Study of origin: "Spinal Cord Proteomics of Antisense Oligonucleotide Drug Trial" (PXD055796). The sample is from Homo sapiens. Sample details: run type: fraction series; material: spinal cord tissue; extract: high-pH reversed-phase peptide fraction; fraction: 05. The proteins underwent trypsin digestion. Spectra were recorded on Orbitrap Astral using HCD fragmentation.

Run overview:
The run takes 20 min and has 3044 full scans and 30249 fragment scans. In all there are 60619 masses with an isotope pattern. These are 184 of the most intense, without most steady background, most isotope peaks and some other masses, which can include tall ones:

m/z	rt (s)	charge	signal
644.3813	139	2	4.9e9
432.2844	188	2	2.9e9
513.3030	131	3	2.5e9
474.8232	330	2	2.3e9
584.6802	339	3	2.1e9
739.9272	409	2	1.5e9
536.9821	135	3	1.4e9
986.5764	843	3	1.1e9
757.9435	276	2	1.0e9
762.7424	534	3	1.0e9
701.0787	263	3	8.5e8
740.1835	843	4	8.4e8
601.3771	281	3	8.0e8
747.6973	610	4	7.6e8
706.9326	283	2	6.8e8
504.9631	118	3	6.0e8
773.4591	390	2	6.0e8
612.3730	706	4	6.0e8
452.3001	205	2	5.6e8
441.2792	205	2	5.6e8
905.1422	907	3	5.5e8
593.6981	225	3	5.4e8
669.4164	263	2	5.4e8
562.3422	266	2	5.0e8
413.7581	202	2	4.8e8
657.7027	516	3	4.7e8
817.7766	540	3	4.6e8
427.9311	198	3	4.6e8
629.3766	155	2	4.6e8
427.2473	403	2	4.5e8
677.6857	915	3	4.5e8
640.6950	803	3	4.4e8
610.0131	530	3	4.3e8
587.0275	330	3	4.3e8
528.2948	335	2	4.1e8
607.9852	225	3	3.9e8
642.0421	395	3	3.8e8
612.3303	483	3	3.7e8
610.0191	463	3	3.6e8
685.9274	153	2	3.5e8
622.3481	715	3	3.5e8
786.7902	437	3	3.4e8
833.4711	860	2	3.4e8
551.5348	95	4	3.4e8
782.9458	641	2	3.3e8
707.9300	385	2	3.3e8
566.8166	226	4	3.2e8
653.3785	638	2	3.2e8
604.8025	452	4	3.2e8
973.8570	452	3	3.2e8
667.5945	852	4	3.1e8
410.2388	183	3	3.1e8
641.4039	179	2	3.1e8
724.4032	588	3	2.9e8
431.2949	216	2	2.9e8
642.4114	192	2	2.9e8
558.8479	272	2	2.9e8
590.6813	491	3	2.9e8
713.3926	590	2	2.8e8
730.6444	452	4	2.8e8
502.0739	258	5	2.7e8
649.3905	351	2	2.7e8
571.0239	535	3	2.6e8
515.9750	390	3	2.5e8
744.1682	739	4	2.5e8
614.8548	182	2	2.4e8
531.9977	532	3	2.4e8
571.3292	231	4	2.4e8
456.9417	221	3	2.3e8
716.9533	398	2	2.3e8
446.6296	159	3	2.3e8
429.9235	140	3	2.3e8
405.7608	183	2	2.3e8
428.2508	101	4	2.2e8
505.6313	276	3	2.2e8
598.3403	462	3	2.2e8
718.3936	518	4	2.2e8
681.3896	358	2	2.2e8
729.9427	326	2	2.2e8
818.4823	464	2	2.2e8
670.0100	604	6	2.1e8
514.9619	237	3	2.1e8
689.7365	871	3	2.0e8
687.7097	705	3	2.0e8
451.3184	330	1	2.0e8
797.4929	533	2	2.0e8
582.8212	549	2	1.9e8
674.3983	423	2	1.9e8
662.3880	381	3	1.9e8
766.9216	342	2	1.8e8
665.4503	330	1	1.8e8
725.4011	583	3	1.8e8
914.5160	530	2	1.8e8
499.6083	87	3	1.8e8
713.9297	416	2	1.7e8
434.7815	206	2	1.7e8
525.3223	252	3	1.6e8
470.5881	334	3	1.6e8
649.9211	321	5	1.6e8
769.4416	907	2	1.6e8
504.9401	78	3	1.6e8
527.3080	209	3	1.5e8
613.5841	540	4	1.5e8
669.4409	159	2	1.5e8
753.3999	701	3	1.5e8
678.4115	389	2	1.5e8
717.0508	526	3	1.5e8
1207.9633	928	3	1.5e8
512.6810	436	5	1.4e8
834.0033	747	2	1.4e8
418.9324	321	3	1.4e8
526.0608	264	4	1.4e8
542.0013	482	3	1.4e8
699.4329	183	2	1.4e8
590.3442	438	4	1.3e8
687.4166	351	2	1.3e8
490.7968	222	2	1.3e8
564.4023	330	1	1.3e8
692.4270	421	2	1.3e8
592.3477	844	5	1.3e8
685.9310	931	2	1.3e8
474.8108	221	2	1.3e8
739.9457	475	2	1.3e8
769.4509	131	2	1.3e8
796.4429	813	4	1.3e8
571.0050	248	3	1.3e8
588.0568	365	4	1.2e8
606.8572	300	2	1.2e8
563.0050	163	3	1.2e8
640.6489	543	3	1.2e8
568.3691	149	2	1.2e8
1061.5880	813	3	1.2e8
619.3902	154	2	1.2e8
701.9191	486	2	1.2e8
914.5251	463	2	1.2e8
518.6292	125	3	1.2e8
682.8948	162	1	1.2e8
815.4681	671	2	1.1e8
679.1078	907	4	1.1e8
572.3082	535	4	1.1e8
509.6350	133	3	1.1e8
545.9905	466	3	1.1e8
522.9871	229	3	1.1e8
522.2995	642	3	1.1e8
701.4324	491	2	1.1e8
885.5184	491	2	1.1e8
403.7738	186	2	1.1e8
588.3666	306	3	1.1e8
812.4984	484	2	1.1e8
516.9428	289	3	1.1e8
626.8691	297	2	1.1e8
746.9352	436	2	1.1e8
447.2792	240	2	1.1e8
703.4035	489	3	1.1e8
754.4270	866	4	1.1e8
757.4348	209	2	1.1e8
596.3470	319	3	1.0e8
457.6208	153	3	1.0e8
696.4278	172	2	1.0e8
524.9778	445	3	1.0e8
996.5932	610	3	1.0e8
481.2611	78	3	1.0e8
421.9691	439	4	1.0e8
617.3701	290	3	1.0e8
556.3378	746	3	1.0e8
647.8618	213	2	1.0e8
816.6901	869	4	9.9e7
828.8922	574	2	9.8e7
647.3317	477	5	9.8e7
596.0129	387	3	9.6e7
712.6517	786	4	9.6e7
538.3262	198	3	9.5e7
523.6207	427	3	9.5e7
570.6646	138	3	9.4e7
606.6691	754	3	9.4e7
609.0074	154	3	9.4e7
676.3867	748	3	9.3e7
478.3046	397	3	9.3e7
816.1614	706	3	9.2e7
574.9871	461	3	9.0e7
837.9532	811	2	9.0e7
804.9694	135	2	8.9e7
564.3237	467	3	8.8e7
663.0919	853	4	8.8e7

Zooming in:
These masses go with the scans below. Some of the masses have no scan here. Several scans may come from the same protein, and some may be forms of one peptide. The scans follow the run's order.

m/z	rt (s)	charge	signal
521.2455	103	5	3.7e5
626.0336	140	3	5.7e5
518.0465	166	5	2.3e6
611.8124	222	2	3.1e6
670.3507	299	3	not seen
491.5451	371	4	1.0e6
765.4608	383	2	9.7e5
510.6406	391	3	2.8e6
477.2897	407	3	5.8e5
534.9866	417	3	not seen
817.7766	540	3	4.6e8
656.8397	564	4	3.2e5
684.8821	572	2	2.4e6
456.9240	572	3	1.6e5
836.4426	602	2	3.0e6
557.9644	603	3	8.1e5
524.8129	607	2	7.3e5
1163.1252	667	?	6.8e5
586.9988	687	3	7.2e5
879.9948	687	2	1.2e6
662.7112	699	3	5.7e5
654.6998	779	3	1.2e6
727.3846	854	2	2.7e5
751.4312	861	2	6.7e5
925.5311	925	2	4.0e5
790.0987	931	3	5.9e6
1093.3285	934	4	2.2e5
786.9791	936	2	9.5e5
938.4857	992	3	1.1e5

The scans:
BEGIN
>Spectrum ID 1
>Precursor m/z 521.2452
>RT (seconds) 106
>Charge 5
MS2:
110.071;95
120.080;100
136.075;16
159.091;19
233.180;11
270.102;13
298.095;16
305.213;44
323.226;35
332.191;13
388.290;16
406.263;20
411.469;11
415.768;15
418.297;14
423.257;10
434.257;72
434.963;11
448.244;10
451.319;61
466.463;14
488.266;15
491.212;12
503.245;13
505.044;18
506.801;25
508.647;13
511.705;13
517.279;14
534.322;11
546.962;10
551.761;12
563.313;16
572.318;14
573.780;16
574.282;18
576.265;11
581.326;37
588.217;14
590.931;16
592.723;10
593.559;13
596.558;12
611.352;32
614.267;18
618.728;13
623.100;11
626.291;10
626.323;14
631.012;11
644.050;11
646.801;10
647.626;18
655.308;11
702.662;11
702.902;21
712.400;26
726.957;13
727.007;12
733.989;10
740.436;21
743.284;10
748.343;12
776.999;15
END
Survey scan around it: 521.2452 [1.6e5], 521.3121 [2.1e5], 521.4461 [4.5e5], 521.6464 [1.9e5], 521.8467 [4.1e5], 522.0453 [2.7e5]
Sequence: [+304.2071]-EFM[+15.9949]NQHWYHC[+57.0215]HTC[+57.0215]K[+304.2071]
Est. probability: 0.98
Peak identities: 110.071 immonium H, 120.080 immonium F, 136.075 immonium Y, 159.091 immonium W, 270.102 HC[+57.0215]-CO internal, 298.095 HC[+57.0215] internal, 305.213 tag ion, 406.263 a1, 434.257 b1, 451.319 y1, 563.313 b2-H2O, 573.780 y6²⁺, 574.282 y6²⁺ M+1, 581.326 b2, 611.352 y2, 646.801 y7-NH3²⁺, 655.308 y7²⁺, 712.400 y3, 748.343 y8²⁺

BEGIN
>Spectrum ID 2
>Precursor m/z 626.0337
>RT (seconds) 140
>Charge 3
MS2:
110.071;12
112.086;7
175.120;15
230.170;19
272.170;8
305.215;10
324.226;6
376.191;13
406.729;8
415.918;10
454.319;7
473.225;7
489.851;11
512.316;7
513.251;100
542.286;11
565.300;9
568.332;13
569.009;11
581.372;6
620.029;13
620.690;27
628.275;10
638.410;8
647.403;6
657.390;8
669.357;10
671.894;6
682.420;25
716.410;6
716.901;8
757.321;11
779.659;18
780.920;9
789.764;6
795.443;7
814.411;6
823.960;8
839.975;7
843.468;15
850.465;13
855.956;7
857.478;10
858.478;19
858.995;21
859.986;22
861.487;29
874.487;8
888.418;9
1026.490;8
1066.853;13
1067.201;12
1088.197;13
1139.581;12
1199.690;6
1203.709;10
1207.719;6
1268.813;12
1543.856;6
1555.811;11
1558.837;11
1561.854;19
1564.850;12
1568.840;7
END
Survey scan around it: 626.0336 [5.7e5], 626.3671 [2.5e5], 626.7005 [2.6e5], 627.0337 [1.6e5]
Sequence: [+304.2071]-K[+304.2071]LGVIEDHSNR
Est. probability: 0.99
Peak identities: 110.071 immonium H, 112.086 immonium R-NH3, 175.120 y1, 305.215 tag ion, 376.191 y3, 454.319 b3²⁺, 513.251 y4, 620.029 precursor-H2O³⁺, 628.275 y5, 682.420 b7²⁺, 757.321 y6, 1026.490 y9, 1139.581 y10

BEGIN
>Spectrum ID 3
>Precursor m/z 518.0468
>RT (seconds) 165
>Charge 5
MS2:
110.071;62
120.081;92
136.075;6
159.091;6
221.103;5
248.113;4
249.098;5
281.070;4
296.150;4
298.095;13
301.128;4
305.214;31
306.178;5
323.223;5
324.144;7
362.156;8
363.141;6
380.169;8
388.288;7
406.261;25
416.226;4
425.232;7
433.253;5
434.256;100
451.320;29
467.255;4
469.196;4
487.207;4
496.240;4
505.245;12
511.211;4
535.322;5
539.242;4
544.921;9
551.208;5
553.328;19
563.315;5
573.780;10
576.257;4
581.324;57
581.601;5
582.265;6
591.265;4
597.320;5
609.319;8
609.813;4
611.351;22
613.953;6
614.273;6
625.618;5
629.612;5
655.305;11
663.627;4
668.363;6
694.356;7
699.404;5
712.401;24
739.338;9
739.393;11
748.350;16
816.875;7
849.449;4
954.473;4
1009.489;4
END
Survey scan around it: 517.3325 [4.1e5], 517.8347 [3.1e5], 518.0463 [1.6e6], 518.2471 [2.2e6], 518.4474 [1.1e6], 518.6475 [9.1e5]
Against scan 1, this peptide measures about 15.99 Da lighter. Recurring here: that scan's b1, b2, y1, y2, y3, y6²⁺, y7²⁺ and y8²⁺.
Sequence: [+304.2071]-EFMNQHWYHC[+57.0215]HTC[+57.0215]K[+304.2071]
Est. probability: 0.99
Peak identities: 110.071 immonium H, 120.081 immonium F, 136.075 immonium Y, 159.091 immonium W, 296.150 HW-CO internal, 298.095 HC[+57.0215] internal, 301.128 YH internal, 305.214 tag ion, 306.178 y2²⁺, 324.144 HW internal, 380.169 NQH internal, 406.261 a1, 416.226 y4-H2O²⁺, 425.232 y4²⁺, 434.256 b1, 451.320 y1, 487.207 HWY internal, 496.240 y5-H2O²⁺, 505.245 y5²⁺, 511.211 MNQH internal, 544.921 y9³⁺, 553.328 a2, 563.315 b2-H2O, 573.780 y6²⁺, 581.324 b2, 611.351 y2, 625.618 b11³⁺, 655.305 y7²⁺, 694.356 b3-H2O, 712.401 y3, 739.338 y8-H2O²⁺, 748.350 y8²⁺, 816.875 y9²⁺, 849.449 y4, 954.473 b5, 1009.489 y5

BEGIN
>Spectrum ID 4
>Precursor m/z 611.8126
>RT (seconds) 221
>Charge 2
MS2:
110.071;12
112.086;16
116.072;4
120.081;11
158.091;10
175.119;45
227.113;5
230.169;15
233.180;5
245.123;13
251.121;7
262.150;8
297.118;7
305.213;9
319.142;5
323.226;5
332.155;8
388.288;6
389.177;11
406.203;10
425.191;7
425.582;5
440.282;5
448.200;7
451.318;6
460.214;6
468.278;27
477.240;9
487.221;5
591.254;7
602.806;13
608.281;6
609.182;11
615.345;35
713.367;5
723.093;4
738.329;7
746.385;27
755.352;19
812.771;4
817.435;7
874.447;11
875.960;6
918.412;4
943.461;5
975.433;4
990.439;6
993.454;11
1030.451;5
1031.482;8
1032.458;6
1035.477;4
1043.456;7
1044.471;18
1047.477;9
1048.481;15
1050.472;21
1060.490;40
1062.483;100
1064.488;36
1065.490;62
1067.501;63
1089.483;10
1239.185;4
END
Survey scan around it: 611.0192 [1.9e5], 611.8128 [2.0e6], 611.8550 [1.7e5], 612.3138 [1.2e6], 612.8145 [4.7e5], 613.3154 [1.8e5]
Sequence: [+304.2071]-YFMAGSSR
Est. probability: 0.99
Peak identities: 112.086 immonium R-NH3, 120.081 immonium F, 158.091 y1-NH3, 175.119 y1, 245.123 y2-NH3, 262.150 y2, 305.213 tag ion, 332.155 y3-NH3, 389.177 y4-NH3, 406.203 y4, 440.282 a1, 460.214 y5-NH3, 468.278 b1, 477.240 y5, 591.254 y6-NH3, 602.806 precursor-H2O²⁺, 608.281 y6, 615.345 b2, 738.329 y7-NH3, 746.385 b3, 755.352 y7, 817.435 b4, 874.447 b5, 943.461 b6-H2O

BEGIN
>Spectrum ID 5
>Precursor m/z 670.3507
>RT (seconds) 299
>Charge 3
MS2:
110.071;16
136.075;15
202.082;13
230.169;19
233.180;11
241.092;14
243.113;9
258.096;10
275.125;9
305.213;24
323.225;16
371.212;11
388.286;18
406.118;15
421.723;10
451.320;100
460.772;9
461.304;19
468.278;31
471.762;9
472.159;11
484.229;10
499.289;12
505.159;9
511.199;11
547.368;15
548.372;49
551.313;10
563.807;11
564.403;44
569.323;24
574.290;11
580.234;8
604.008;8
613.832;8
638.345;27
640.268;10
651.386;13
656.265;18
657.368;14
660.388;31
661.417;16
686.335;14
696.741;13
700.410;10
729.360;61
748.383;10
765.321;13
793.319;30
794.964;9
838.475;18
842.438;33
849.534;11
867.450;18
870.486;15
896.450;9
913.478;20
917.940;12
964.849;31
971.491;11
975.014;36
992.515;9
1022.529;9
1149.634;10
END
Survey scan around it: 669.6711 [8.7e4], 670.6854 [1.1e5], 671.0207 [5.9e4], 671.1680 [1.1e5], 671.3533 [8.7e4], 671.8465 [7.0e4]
Sequence: [+304.2071]-YTC[+57.0215]IAGNSC[+57.0215]NIK[+304.2071]
Est. probability: 0.99
Peak identities: 136.075 immonium Y, 305.213 tag ion, 451.320 y1, 468.278 b1, 551.313 b2-H2O, 564.403 y2, 569.323 b2, 661.417 y3-NH3, 729.360 b3, 838.475 y4, 842.438 b4, 913.478 b5, 1022.529 y6-NH3

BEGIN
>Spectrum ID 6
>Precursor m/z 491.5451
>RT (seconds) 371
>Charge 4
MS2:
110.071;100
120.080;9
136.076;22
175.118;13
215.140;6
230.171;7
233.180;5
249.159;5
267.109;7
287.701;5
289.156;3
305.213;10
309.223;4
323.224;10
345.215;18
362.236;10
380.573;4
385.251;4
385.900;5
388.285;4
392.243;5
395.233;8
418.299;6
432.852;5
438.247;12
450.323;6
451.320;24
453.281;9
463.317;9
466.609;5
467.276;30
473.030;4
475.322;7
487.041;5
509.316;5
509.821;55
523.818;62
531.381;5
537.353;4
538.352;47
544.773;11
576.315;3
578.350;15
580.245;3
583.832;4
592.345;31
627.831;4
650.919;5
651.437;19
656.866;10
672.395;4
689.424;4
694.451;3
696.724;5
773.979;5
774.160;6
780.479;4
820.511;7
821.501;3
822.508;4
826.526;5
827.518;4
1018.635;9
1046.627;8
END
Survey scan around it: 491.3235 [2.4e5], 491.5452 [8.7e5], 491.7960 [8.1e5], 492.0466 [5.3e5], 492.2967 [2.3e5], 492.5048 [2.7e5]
Sequence: [+304.2071]-IRDPFIHEISK[+304.2071]
Est. probability: 0.99
Peak identities: 110.071 immonium H, 120.080 immonium F, 267.109 HE internal, 287.701 b2²⁺, 305.213 tag ion, 345.215 b3²⁺, 395.233 b7³⁺, 418.299 b1, 438.247 b8³⁺, 451.320 y1, 467.276 b5²⁺, 487.041 precursor-H2O⁴⁺, 523.818 b6²⁺, 538.352 y2, 583.832 b7-NH3²⁺, 592.345 b7²⁺, 651.437 y3, 656.866 b8²⁺, 672.395 b3-NH3, 689.424 b3, 780.479 y4, 1018.635 a6, 1046.627 b6

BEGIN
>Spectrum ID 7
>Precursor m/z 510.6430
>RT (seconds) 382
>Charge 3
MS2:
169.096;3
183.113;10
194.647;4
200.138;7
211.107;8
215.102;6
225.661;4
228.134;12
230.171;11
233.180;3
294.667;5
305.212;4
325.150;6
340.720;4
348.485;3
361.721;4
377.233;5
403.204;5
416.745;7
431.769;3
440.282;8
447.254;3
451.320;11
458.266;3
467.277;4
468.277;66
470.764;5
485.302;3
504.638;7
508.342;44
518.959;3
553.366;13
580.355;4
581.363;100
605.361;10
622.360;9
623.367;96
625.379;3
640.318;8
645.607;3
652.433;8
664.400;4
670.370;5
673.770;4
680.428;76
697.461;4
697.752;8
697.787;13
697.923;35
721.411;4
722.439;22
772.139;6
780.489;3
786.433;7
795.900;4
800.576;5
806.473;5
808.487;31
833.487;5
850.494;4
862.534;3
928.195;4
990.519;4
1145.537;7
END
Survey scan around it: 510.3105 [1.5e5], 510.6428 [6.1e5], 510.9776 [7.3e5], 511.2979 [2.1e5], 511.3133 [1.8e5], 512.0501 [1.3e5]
Sequence: [+304.2071]-YIVQVDGK[+304.2071]
Est. probability: 0.99
Peak identities: 200.138 VQ-CO internal, 215.102 VD internal, 228.134 VQ internal, 305.212 tag ion, 361.721 y4²⁺, 416.745 y5-H2O²⁺, 440.282 a1, 451.320 y1, 468.277 b1, 504.638 precursor-H2O³⁺, 508.342 y2, 553.366 a2, 581.363 b2, 605.361 y3-H2O, 623.367 y3, 652.433 a3, 680.428 b3, 722.439 y4, 780.489 a4, 808.487 b4, 850.494 y5

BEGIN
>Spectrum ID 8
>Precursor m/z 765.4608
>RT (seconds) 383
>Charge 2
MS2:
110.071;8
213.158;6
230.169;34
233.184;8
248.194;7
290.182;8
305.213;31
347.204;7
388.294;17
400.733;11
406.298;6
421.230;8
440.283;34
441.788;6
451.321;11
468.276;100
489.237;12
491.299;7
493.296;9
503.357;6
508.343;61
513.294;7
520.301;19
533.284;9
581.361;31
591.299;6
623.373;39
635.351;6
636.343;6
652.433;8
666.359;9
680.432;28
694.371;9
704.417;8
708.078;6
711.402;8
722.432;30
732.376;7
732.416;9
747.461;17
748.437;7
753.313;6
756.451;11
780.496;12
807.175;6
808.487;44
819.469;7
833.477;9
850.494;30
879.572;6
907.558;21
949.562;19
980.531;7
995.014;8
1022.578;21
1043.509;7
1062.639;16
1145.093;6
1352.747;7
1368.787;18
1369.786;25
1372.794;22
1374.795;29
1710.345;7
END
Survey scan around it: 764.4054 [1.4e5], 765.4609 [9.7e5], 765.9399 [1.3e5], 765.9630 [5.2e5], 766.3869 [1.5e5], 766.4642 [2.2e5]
Same neutral mass as scan 7, in a different charge state and at about the same time. Shared peaks include scan 7's b2, b3, b4, y1, y2, y3, y4 and y5.
Sequence: [+304.2071]-YIVQVDGK[+304.2071]
Est. probability: 0.99
Peak identities: 213.158 IV internal, 305.213 tag ion, 440.283 a1, 451.321 y1, 468.276 b1, 508.343 y2, 581.361 b2, 623.373 y3, 652.433 a3, 680.432 b3, 704.417 y4-H2O, 722.432 y4, 756.451 precursor-H2O²⁺, 780.496 a4, 808.487 b4, 833.477 y5-NH3, 850.494 y5, 907.558 b5, 949.562 y6, 1022.578 b6, 1062.639 y7
Likely co-fragmented peptide: [+304.2071]-VAC[+57.0215]IAMEK[+304.2071] (2+), giving 635.351 b3, 711.402 y3, 748.437 b4, 819.469 b5

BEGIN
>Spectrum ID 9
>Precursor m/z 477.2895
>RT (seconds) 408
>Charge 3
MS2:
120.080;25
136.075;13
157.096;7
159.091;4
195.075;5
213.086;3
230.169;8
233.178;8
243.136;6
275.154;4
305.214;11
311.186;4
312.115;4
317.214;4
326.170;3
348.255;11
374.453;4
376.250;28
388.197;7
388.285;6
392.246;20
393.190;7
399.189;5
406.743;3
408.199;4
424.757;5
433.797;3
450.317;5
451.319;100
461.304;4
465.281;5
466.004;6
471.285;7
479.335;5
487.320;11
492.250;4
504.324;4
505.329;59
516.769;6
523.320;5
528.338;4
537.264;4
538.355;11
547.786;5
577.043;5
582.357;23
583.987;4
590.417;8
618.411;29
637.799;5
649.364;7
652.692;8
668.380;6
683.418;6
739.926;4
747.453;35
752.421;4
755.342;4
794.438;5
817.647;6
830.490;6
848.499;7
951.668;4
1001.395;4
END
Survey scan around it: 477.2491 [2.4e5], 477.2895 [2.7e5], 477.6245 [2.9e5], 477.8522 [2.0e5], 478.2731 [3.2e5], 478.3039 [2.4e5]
Sequence: [+304.2071]-SIIETMK[+304.2071]
Est. probability: 0.99
Peak identities: 305.214 tag ion, 392.246 b1, 451.319 y1, 471.285 precursor-H2O³⁺, 487.320 b2-H2O, 505.329 b2, 582.357 y2, 590.417 a3, 618.411 b3, 747.453 b4, 794.438 y4-H2O, 830.490 b5-H2O, 848.499 b5

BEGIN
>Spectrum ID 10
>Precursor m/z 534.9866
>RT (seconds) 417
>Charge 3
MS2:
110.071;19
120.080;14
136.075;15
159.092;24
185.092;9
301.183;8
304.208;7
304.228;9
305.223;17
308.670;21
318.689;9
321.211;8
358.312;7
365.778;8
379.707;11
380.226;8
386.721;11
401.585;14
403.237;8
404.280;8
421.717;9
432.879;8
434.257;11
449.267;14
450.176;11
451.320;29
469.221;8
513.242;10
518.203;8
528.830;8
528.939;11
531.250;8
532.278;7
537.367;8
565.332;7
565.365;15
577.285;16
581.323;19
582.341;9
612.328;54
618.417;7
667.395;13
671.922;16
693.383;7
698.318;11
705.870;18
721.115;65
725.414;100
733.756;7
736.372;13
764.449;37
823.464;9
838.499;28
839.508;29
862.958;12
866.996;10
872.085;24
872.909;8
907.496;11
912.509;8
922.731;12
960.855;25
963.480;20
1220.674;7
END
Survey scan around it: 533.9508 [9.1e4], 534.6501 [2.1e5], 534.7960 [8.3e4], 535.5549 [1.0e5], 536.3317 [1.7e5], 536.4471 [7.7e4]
Sequence: unassigned
A peptide near this m/z would explain some peaks: [+304.2071]-SGYLLPDTK[+304.2071] (3+), giving 449.267 b2, 451.320 y1, 612.328 b3, 667.395 y3, 725.414 b4, 764.449 y4, 838.499 b5

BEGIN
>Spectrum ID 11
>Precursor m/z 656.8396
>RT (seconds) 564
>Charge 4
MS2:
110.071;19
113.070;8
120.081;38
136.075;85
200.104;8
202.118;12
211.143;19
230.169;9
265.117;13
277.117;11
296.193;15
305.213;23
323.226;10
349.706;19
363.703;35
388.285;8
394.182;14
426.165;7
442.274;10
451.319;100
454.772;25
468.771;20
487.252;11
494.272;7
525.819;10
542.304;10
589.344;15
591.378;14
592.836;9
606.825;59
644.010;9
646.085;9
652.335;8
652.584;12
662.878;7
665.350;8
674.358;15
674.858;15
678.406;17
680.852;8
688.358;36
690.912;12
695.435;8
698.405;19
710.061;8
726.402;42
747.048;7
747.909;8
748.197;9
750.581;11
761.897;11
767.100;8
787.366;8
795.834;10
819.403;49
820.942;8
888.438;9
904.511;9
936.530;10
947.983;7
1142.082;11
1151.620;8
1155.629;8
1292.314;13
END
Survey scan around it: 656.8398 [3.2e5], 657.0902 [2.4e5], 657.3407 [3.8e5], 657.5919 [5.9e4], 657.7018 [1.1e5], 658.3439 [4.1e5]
Sequence: [+304.2071]-HFHPLFEYFDYESRK[+304.2071] with an M+1 precursor
Est. probability: 0.90
Peak identities: 110.071 immonium H, 120.081 immonium F, 136.075 immonium Y, 211.143 PL internal, 277.117 FE internal, 305.213 tag ion, 363.703 b3²⁺, 426.165 YFD internal, 442.274 b1, 451.319 y1, 468.771 b5²⁺, 487.252 PLFE internal, 542.304 b6²⁺, 589.344 b2, 606.825 b7²⁺, 652.335 precursor-NH3⁴⁺, 652.584 precursor-NH3⁴⁺ M+1, 688.358 b8²⁺, 698.405 a3, 726.402 b3, 761.897 b9²⁺, 819.403 b10²⁺, 936.530 b5

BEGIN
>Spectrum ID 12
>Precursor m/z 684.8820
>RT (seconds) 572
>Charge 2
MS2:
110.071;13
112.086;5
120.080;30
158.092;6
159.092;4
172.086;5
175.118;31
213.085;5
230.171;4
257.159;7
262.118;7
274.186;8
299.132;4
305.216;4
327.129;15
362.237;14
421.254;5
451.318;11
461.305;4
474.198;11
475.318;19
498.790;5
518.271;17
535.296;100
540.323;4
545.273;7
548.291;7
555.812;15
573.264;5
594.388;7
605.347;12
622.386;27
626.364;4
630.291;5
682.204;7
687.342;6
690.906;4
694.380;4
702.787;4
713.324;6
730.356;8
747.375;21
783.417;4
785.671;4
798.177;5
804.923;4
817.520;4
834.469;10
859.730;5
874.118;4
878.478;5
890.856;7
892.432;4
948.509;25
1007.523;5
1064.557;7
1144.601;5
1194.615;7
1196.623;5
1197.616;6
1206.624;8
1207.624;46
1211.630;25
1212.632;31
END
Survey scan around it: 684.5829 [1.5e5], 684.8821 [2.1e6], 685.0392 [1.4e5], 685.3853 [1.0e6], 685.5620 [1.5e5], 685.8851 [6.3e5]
Sequence: [+304.2071]-GLFPDNFVR
Est. probability: 0.99
Peak identities: 112.086 immonium R-NH3, 120.080 immonium F, 158.092 y1-NH3, 175.118 y1, 213.085 PD internal, 257.159 y2-NH3, 262.118 NF internal, 274.186 y2, 305.216 tag ion, 327.129 PDN internal, 362.237 b1, 421.254 y3, 474.198 FPDN internal, 475.318 b2, 518.271 y4-NH3, 535.296 y4, 573.264 PDNFV internal, 594.388 a3, 622.386 b3, 730.356 y6-NH3, 747.375 y6, 834.469 b5, 948.509 b6, 1007.523 y8

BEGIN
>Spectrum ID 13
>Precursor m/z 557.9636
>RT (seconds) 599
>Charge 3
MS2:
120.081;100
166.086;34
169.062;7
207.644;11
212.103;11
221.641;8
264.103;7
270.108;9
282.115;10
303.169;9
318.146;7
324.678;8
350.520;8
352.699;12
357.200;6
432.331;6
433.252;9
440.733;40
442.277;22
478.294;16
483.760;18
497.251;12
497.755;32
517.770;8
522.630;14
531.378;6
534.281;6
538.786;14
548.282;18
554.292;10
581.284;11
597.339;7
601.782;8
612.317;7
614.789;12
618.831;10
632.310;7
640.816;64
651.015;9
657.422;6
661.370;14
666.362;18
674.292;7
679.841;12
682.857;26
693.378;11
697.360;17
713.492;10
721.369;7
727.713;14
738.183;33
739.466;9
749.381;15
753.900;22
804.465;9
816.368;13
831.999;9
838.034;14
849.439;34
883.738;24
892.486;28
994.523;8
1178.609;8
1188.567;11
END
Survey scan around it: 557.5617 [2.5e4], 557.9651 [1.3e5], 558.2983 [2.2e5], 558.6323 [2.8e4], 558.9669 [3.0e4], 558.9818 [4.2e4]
Sequence: [+304.2071]-HYFQNTQGLIF
Est. probability: 0.99
Peak identities: 120.081 immonium F, 166.086 y1, 221.641 b1²⁺, 303.169 b2²⁺, 440.733 b4²⁺, 442.277 b1, 497.755 b5²⁺, 548.282 b6²⁺, 612.317 b7²⁺, 632.310 b8-NH3²⁺, 640.816 b8²⁺, 697.360 b9²⁺, 753.900 b10²⁺, 994.523 b5

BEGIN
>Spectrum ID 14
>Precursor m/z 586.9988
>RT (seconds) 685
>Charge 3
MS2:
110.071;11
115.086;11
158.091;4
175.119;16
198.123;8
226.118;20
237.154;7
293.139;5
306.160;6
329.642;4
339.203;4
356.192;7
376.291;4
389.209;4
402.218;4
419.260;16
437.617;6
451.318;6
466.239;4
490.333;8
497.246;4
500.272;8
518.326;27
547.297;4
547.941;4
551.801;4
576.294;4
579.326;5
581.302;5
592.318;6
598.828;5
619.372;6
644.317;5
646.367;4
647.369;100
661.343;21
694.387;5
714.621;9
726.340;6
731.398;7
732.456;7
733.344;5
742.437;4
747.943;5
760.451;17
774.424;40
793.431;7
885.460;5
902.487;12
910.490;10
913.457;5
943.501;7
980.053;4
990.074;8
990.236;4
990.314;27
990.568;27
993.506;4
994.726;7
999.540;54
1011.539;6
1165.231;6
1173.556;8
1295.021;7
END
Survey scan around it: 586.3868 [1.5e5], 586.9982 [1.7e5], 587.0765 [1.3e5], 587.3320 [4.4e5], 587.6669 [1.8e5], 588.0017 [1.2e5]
Sequence: [+304.2071]-NVEIPQLNQLMR
Est. probability: 0.99
Peak identities: 158.091 y1-NH3, 175.119 y1, 198.123 PQ-CO internal, 226.118 PQ internal, 306.160 y2, 339.203 IPQ internal, 356.192 QLN internal, 402.218 y3-NH3, 419.260 b1, 490.333 a2, 500.272 y8²⁺, 518.326 b2, 547.297 y4, 581.302 PQLNQ internal, 619.372 a3, 644.317 y5-NH3, 647.369 b3, 661.343 y5, 694.387 PQLNQL internal, 732.456 a4, 742.437 b4-H2O, 760.451 b4, 774.424 y6, 885.460 y7-NH3, 902.487 y7, 999.540 y8

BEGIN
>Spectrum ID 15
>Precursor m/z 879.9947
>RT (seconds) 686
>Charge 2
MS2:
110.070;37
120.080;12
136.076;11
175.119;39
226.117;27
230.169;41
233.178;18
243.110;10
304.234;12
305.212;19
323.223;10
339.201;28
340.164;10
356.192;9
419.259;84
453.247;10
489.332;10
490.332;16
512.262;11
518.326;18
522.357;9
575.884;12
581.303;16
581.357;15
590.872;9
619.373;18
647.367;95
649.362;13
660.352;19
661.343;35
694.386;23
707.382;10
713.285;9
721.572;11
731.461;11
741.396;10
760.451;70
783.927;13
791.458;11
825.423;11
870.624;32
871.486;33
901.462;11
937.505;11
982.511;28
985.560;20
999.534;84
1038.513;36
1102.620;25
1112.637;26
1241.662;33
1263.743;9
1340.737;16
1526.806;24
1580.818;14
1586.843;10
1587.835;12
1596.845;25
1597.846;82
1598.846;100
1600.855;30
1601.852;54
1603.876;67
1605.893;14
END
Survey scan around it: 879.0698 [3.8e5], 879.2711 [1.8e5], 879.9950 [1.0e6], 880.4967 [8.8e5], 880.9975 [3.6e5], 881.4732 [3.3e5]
The same neutral mass as scan 14, at another charge and at about the same time. Shared peaks include scan 14's b1, b2, b3, b4, y1, y5 and y8.
Sequence: [+304.2071]-NVEIPQLNQLMR
Est. probability: 0.99
Peak identities: 175.119 y1, 305.212 tag ion, 339.201 IPQ internal, 356.192 QLN internal, 419.259 b1, 453.247 PQLN internal, 490.332 a2, 518.326 b2, 581.303 PQLNQ internal, 619.373 a3, 647.367 b3, 661.343 y5, 694.386 PQLNQL internal, 760.451 b4, 871.486 precursor-NH3²⁺, 982.511 y8-NH3, 985.560 b6, 999.534 y8, 1112.637 y9, 1241.662 y10, 1340.737 b9

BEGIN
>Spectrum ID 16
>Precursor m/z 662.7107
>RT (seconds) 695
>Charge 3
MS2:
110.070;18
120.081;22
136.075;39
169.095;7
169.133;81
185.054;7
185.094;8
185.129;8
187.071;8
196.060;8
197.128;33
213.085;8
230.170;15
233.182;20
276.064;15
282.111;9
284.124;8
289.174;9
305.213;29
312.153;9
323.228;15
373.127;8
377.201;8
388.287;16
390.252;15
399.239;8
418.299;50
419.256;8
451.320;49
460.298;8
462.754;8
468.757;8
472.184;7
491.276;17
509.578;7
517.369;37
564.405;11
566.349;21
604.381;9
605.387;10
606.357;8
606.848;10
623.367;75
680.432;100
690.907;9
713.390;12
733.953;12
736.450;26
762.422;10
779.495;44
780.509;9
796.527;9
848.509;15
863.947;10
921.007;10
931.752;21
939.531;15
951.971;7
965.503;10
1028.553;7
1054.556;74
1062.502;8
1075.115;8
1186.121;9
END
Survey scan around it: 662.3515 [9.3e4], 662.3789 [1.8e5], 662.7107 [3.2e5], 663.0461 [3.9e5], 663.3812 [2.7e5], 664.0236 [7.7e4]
Sequence: [+304.2071]-LVYVC[+57.0215]DPVLGDK[+304.2071]
Est. probability: 0.99
Peak identities: 136.075 immonium Y, 169.133 PV-CO internal, 197.128 PV internal, 213.085 DP internal, 276.064 C[+57.0215]D internal, 305.213 tag ion, 312.153 DPV internal, 418.299 b1, 451.320 y1, 472.184 VC[+57.0215]DP internal, 517.369 b2, 566.349 y2, 623.367 y3, 680.432 b3, 736.450 y4, 779.495 b4, 939.531 b5, 1054.556 b6

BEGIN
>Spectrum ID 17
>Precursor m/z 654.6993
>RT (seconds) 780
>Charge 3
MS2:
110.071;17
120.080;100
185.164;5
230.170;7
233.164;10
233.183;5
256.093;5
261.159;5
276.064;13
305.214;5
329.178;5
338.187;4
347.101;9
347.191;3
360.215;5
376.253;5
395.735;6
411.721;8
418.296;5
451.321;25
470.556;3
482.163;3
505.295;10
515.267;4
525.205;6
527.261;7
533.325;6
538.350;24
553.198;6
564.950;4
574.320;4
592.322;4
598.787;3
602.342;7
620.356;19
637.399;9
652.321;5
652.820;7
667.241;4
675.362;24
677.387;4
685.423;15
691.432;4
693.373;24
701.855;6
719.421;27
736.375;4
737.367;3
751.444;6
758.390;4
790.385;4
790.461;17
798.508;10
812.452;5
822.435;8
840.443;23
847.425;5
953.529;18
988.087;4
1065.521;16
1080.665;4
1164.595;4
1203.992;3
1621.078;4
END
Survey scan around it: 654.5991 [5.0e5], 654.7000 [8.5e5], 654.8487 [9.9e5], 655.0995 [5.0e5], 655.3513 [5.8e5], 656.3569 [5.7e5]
Sequence: [+304.2071]-LDSVAC[+57.0215]DVLFSK[+304.2071]
Est. probability: 0.99
Peak identities: 120.080 immonium F, 233.164 LF-CO internal, 261.159 LF internal, 276.064 C[+57.0215]D internal, 305.214 tag ion, 347.101 AC[+57.0215]D internal, 418.296 b1, 451.321 y1, 533.325 b2, 538.350 y2, 602.342 b3-H2O, 620.356 b3, 685.423 y3, 691.432 a4, 719.421 b4, 790.461 b5, 798.508 y4, 1065.521 b7, 1164.595 b8

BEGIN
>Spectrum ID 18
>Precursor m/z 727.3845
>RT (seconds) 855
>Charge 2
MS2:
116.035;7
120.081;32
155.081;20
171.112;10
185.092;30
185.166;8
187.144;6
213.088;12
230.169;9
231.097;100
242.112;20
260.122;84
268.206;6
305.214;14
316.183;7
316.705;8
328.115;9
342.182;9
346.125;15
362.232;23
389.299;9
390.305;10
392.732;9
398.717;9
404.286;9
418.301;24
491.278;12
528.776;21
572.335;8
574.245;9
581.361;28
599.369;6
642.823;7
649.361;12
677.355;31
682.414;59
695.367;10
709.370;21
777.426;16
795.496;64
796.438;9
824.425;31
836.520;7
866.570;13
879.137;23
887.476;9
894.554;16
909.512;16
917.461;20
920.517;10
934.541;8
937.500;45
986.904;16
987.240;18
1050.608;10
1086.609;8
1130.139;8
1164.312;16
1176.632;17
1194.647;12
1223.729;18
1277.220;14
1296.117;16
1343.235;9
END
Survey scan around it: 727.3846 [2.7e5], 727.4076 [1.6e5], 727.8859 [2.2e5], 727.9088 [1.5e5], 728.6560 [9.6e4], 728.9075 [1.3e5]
Sequence: [+304.2071]-GEWFLLGSPGS
Est. probability: 0.99
Peak identities: 120.081 immonium F, 242.112 y3-H2O, 260.122 y3, 305.214 tag ion, 362.232 b1, 491.278 b2, 649.361 a3, 677.355 b3, 777.426 y8, 824.425 b4, 909.512 a5, 937.500 b5, 1050.608 b6, 1176.632 b8-H2O, 1194.647 b8

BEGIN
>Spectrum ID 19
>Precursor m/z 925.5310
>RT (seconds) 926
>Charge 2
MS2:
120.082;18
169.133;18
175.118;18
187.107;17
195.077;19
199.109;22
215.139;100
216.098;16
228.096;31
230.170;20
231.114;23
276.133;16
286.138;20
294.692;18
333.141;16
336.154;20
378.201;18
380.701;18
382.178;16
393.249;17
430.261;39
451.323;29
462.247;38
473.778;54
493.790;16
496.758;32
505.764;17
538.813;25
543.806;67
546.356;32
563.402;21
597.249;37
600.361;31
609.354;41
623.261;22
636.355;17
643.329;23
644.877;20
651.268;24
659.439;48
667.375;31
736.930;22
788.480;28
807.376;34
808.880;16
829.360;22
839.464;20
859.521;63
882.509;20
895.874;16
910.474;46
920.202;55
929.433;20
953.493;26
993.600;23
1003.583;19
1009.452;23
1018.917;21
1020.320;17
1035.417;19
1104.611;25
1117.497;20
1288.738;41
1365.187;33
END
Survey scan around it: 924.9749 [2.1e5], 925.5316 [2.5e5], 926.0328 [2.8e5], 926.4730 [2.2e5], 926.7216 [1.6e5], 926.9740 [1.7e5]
Sequence: [+304.2071]-VAALEASGTLAALYPV
Est. probability: 0.99
Peak identities: 215.139 y2, 216.098 ASG internal, 378.201 y3, 546.356 b3, 659.439 b4, 788.480 b5, 859.521 b6, 1003.583 b8, 1104.611 b9, 1288.738 b11

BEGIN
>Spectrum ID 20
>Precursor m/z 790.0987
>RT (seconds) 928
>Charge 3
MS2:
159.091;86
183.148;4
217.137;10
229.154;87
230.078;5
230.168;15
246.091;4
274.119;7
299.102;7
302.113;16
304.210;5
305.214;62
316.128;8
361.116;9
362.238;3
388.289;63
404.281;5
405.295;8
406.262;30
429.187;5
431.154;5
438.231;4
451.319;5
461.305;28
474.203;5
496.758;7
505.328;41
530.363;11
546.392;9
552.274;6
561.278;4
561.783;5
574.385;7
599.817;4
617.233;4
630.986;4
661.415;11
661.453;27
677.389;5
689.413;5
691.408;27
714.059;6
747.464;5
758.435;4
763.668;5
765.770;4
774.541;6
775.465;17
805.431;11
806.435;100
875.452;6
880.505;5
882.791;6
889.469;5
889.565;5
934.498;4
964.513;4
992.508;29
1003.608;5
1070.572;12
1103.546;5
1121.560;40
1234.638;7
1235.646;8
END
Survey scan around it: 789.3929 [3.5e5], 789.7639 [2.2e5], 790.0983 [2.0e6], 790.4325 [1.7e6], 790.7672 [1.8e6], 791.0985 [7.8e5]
Sequence: [+304.2071]-TVWDWELMNDIK[+304.2071]PI
Est. probability: 0.99
Peak identities: 159.091 immonium W, 229.154 y2, 230.078 ND internal, 246.091 MN internal, 274.119 WD-CO internal, 302.113 WD internal, 305.214 tag ion, 316.128 WE internal, 361.116 MND internal, 406.262 b1, 431.154 DWE internal, 474.203 LMND internal, 505.328 b2, 530.363 K[+304.2071]P internal, 546.392 IK[+304.2071] internal, 617.233 WDWE internal, 661.415 DIK[+304.2071] internal, 661.453 y3, 691.408 b3, 774.541 y4, 775.465 NDIK[+304.2071] internal, 806.435 b4, 889.565 y5, 964.513 a5, 992.508 b5, 1003.608 y6, 1070.572 b12²⁺, 1103.546 b6-H2O, 1121.560 b6, 1234.638 b7, 1235.646 b7 M+1

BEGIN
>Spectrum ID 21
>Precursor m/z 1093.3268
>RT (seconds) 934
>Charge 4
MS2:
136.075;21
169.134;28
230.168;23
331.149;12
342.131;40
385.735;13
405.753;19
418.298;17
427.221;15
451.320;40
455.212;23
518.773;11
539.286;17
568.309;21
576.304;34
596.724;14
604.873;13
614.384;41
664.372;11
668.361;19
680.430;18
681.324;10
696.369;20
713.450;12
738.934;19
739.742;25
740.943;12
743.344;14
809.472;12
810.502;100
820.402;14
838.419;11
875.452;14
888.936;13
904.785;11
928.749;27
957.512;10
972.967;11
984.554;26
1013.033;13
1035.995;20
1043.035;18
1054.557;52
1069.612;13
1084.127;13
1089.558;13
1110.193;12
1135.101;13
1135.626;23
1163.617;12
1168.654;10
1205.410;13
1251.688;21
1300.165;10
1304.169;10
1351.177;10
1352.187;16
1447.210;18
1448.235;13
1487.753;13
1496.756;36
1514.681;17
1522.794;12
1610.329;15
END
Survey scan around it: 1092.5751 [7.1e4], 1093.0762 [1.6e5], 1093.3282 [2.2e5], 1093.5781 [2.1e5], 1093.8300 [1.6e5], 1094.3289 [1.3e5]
Sequence: [+304.2071]-LVYVC[+57.0215]DPVLGDK[+304.2071]WDGEGSMYVPEDLLPVYK[+304.2071] with an M+1 precursor
Est. probability: 0.90
Peak identities: 136.075 immonium Y, 342.131 PED internal, 405.753 y4²⁺, 418.298 b1, 451.320 y1, 455.212 PEDL internal, 614.384 y2, 680.430 b3, 713.450 y3, 738.934 y10²⁺, 810.502 y4, 984.554 b12²⁺, 1054.557 b6, 1135.101 b14²⁺, 1163.617 b15²⁺, 1300.165 b18²⁺, 1447.210 b20²⁺, 1487.753 b21-H2O²⁺, 1496.756 b21²⁺

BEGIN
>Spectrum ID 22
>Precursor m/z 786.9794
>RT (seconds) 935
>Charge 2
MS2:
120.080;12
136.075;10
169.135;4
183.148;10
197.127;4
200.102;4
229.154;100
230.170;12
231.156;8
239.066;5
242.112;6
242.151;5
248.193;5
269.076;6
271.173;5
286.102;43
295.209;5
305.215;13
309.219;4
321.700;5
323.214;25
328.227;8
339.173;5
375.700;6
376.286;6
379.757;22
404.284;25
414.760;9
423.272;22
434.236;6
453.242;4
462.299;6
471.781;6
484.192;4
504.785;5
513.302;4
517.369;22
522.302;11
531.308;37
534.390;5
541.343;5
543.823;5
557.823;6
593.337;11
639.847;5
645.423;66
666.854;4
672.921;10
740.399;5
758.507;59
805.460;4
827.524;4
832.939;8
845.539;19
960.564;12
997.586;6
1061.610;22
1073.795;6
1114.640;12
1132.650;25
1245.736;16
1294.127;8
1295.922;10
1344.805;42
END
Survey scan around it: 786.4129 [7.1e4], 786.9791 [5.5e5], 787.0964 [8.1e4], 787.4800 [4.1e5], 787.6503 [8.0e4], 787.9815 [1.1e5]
Sequence: [+304.2071]-VLQLSDTAIVPI
Est. probability: 0.99
Peak identities: 169.135 VP-CO internal, 197.127 VP internal, 229.154 y2, 242.151 LQ internal, 305.215 tag ion, 376.286 a1, 404.284 b1, 517.369 b2, 645.423 b3, 758.507 b4, 827.524 b5-H2O, 845.539 b5, 960.564 b6, 1061.610 b7, 1114.640 b8-H2O, 1132.650 b8, 1245.736 b9, 1344.805 b10

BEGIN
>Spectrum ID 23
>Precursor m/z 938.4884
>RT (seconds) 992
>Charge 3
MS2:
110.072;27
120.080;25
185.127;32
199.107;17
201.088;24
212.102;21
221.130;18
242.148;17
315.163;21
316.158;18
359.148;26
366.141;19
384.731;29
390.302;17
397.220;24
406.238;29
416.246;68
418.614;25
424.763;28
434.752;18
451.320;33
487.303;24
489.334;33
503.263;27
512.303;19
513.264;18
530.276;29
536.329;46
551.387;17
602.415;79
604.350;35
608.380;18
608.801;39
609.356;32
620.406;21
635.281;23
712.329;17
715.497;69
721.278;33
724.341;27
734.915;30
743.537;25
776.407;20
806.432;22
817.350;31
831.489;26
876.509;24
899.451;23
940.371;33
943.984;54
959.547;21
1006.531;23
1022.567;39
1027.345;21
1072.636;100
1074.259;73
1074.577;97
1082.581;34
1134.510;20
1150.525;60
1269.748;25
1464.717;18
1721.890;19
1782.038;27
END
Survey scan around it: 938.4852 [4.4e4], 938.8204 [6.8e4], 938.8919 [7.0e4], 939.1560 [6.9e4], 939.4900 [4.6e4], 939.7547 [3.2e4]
Sequence: [+304.2071]-LAILAEQYEQSINEMMASQALR
Est. probability: 0.90
Peak identities: 390.302 a1, 487.303 y4, 489.334 b2, 602.415 b3, 715.497 b4, 776.407 y7, 1150.525 y10

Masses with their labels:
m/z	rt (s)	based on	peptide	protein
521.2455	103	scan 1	[+304.2071]-EFM[+15.9949]NQHWYHC[+57.0215]HTC[+57.0215]K[+304.2071]	UBR4
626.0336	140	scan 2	[+304.2071]-K[+304.2071]LGVIEDHSNR	HSP90B1 (or a close relative)
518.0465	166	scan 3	[+304.2071]-EFMNQHWYHC[+57.0215]HTC[+57.0215]K[+304.2071]	UBR4
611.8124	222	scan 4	[+304.2071]-YFMAGSSR	HSP90B1
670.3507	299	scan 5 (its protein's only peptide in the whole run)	[+304.2071]-YTC[+57.0215]IAGNSC[+57.0215]NIK[+304.2071]	PTK7 (rests on one peptide)
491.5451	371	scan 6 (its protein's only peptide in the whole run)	[+304.2071]-IRDPFIHEISK[+304.2071]	GPRASP1 (or a close relative) (rests on one peptide)
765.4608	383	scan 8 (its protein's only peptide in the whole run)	[+304.2071]-YIVQVDGK[+304.2071]	MTCH1 (rests on one peptide)
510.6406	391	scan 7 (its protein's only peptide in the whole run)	[+304.2071]-YIVQVDGK[+304.2071]	MTCH1 (rests on one peptide)
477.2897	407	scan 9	[+304.2071]-SIIETMK[+304.2071]	SH3KBP1
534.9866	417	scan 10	not assigned	-
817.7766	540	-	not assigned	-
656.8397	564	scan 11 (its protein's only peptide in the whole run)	[+304.2071]-HFHPLFEYFDYESRK[+304.2071] with an M+1 precursor	VPS35 (rests on one peptide)
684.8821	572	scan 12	[+304.2071]-GLFPDNFVR	SH3KBP1
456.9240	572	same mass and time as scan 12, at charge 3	[+304.2071]-GLFPDNFVR	SH3KBP1
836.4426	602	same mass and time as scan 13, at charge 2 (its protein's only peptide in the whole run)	[+304.2071]-HYFQNTQGLIF	ARF5 (or a close relative) (rests on one peptide)
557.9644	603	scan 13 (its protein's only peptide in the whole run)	[+304.2071]-HYFQNTQGLIF	ARF5 (or a close relative) (rests on one peptide)
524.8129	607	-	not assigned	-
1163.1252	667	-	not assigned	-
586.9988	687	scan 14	[+304.2071]-NVEIPQLNQLMR	MMS19
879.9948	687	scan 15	[+304.2071]-NVEIPQLNQLMR	MMS19
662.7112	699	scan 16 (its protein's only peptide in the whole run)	[+304.2071]-LVYVC[+57.0215]DPVLGDK[+304.2071]	PDXK (rests on one peptide)
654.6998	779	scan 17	[+304.2071]-LDSVAC[+57.0215]DVLFSK[+304.2071]	UBR4
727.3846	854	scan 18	[+304.2071]-GEWFLLGSPGS	MMS19
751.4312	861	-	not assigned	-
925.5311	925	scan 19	[+304.2071]-VAALEASGTLAALYPV	MMS19
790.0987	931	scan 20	[+304.2071]-TVWDWELMNDIK[+304.2071]PI	HSP90B1
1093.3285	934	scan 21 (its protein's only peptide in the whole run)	[+304.2071]-LVYVC[+57.0215]DPVLGDK[+304.2071]WDGEGSMYVPEDLLPVYK[+304.2071] with an M+1 precursor	PDXK (rests on one peptide)
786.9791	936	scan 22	[+304.2071]-VLQLSDTAIVPI	CORO7
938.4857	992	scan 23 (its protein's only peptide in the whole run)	[+304.2071]-LAILAEQYEQSINEMMASQALR	TAOK3 (rests on one peptide)

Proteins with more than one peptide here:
- Scans 1, 3 and 17: 2 peptides of E3 ubiquitin-protein ligase UBR4 (UBR4, Q5T4S7). These scans cover residues 948-959 and 1670-1683 of its 5183 residues.
- Scans 2, 4 and 20: 3 peptides of Endoplasmin (HSP90B1, P14625). These scans cover residues 329-342, 493-503 and 539-546 of its 803 residues. 1 of the peptides could also come from a close relative.
- Scans 9 and 12: 2 peptides of SH3 domain-containing kinase-binding protein 1 (SH3KBP1, Q96B97). These scans cover residues 46-54 and 621-627 of its 665 residues.
- Scans 14, 15, 18 and 19: 3 peptides of MMS19 nucleotide excision repair protein homolog (MMS19, Q96T76). These scans cover residues 504-519, 728-739 and 1020-1030 of its 1030 residues.
- Scans 16 and 21: 2 peptides of Pyridoxal kinase (PDXK, O00764). These scans cover residues 108-137 of its 312 residues.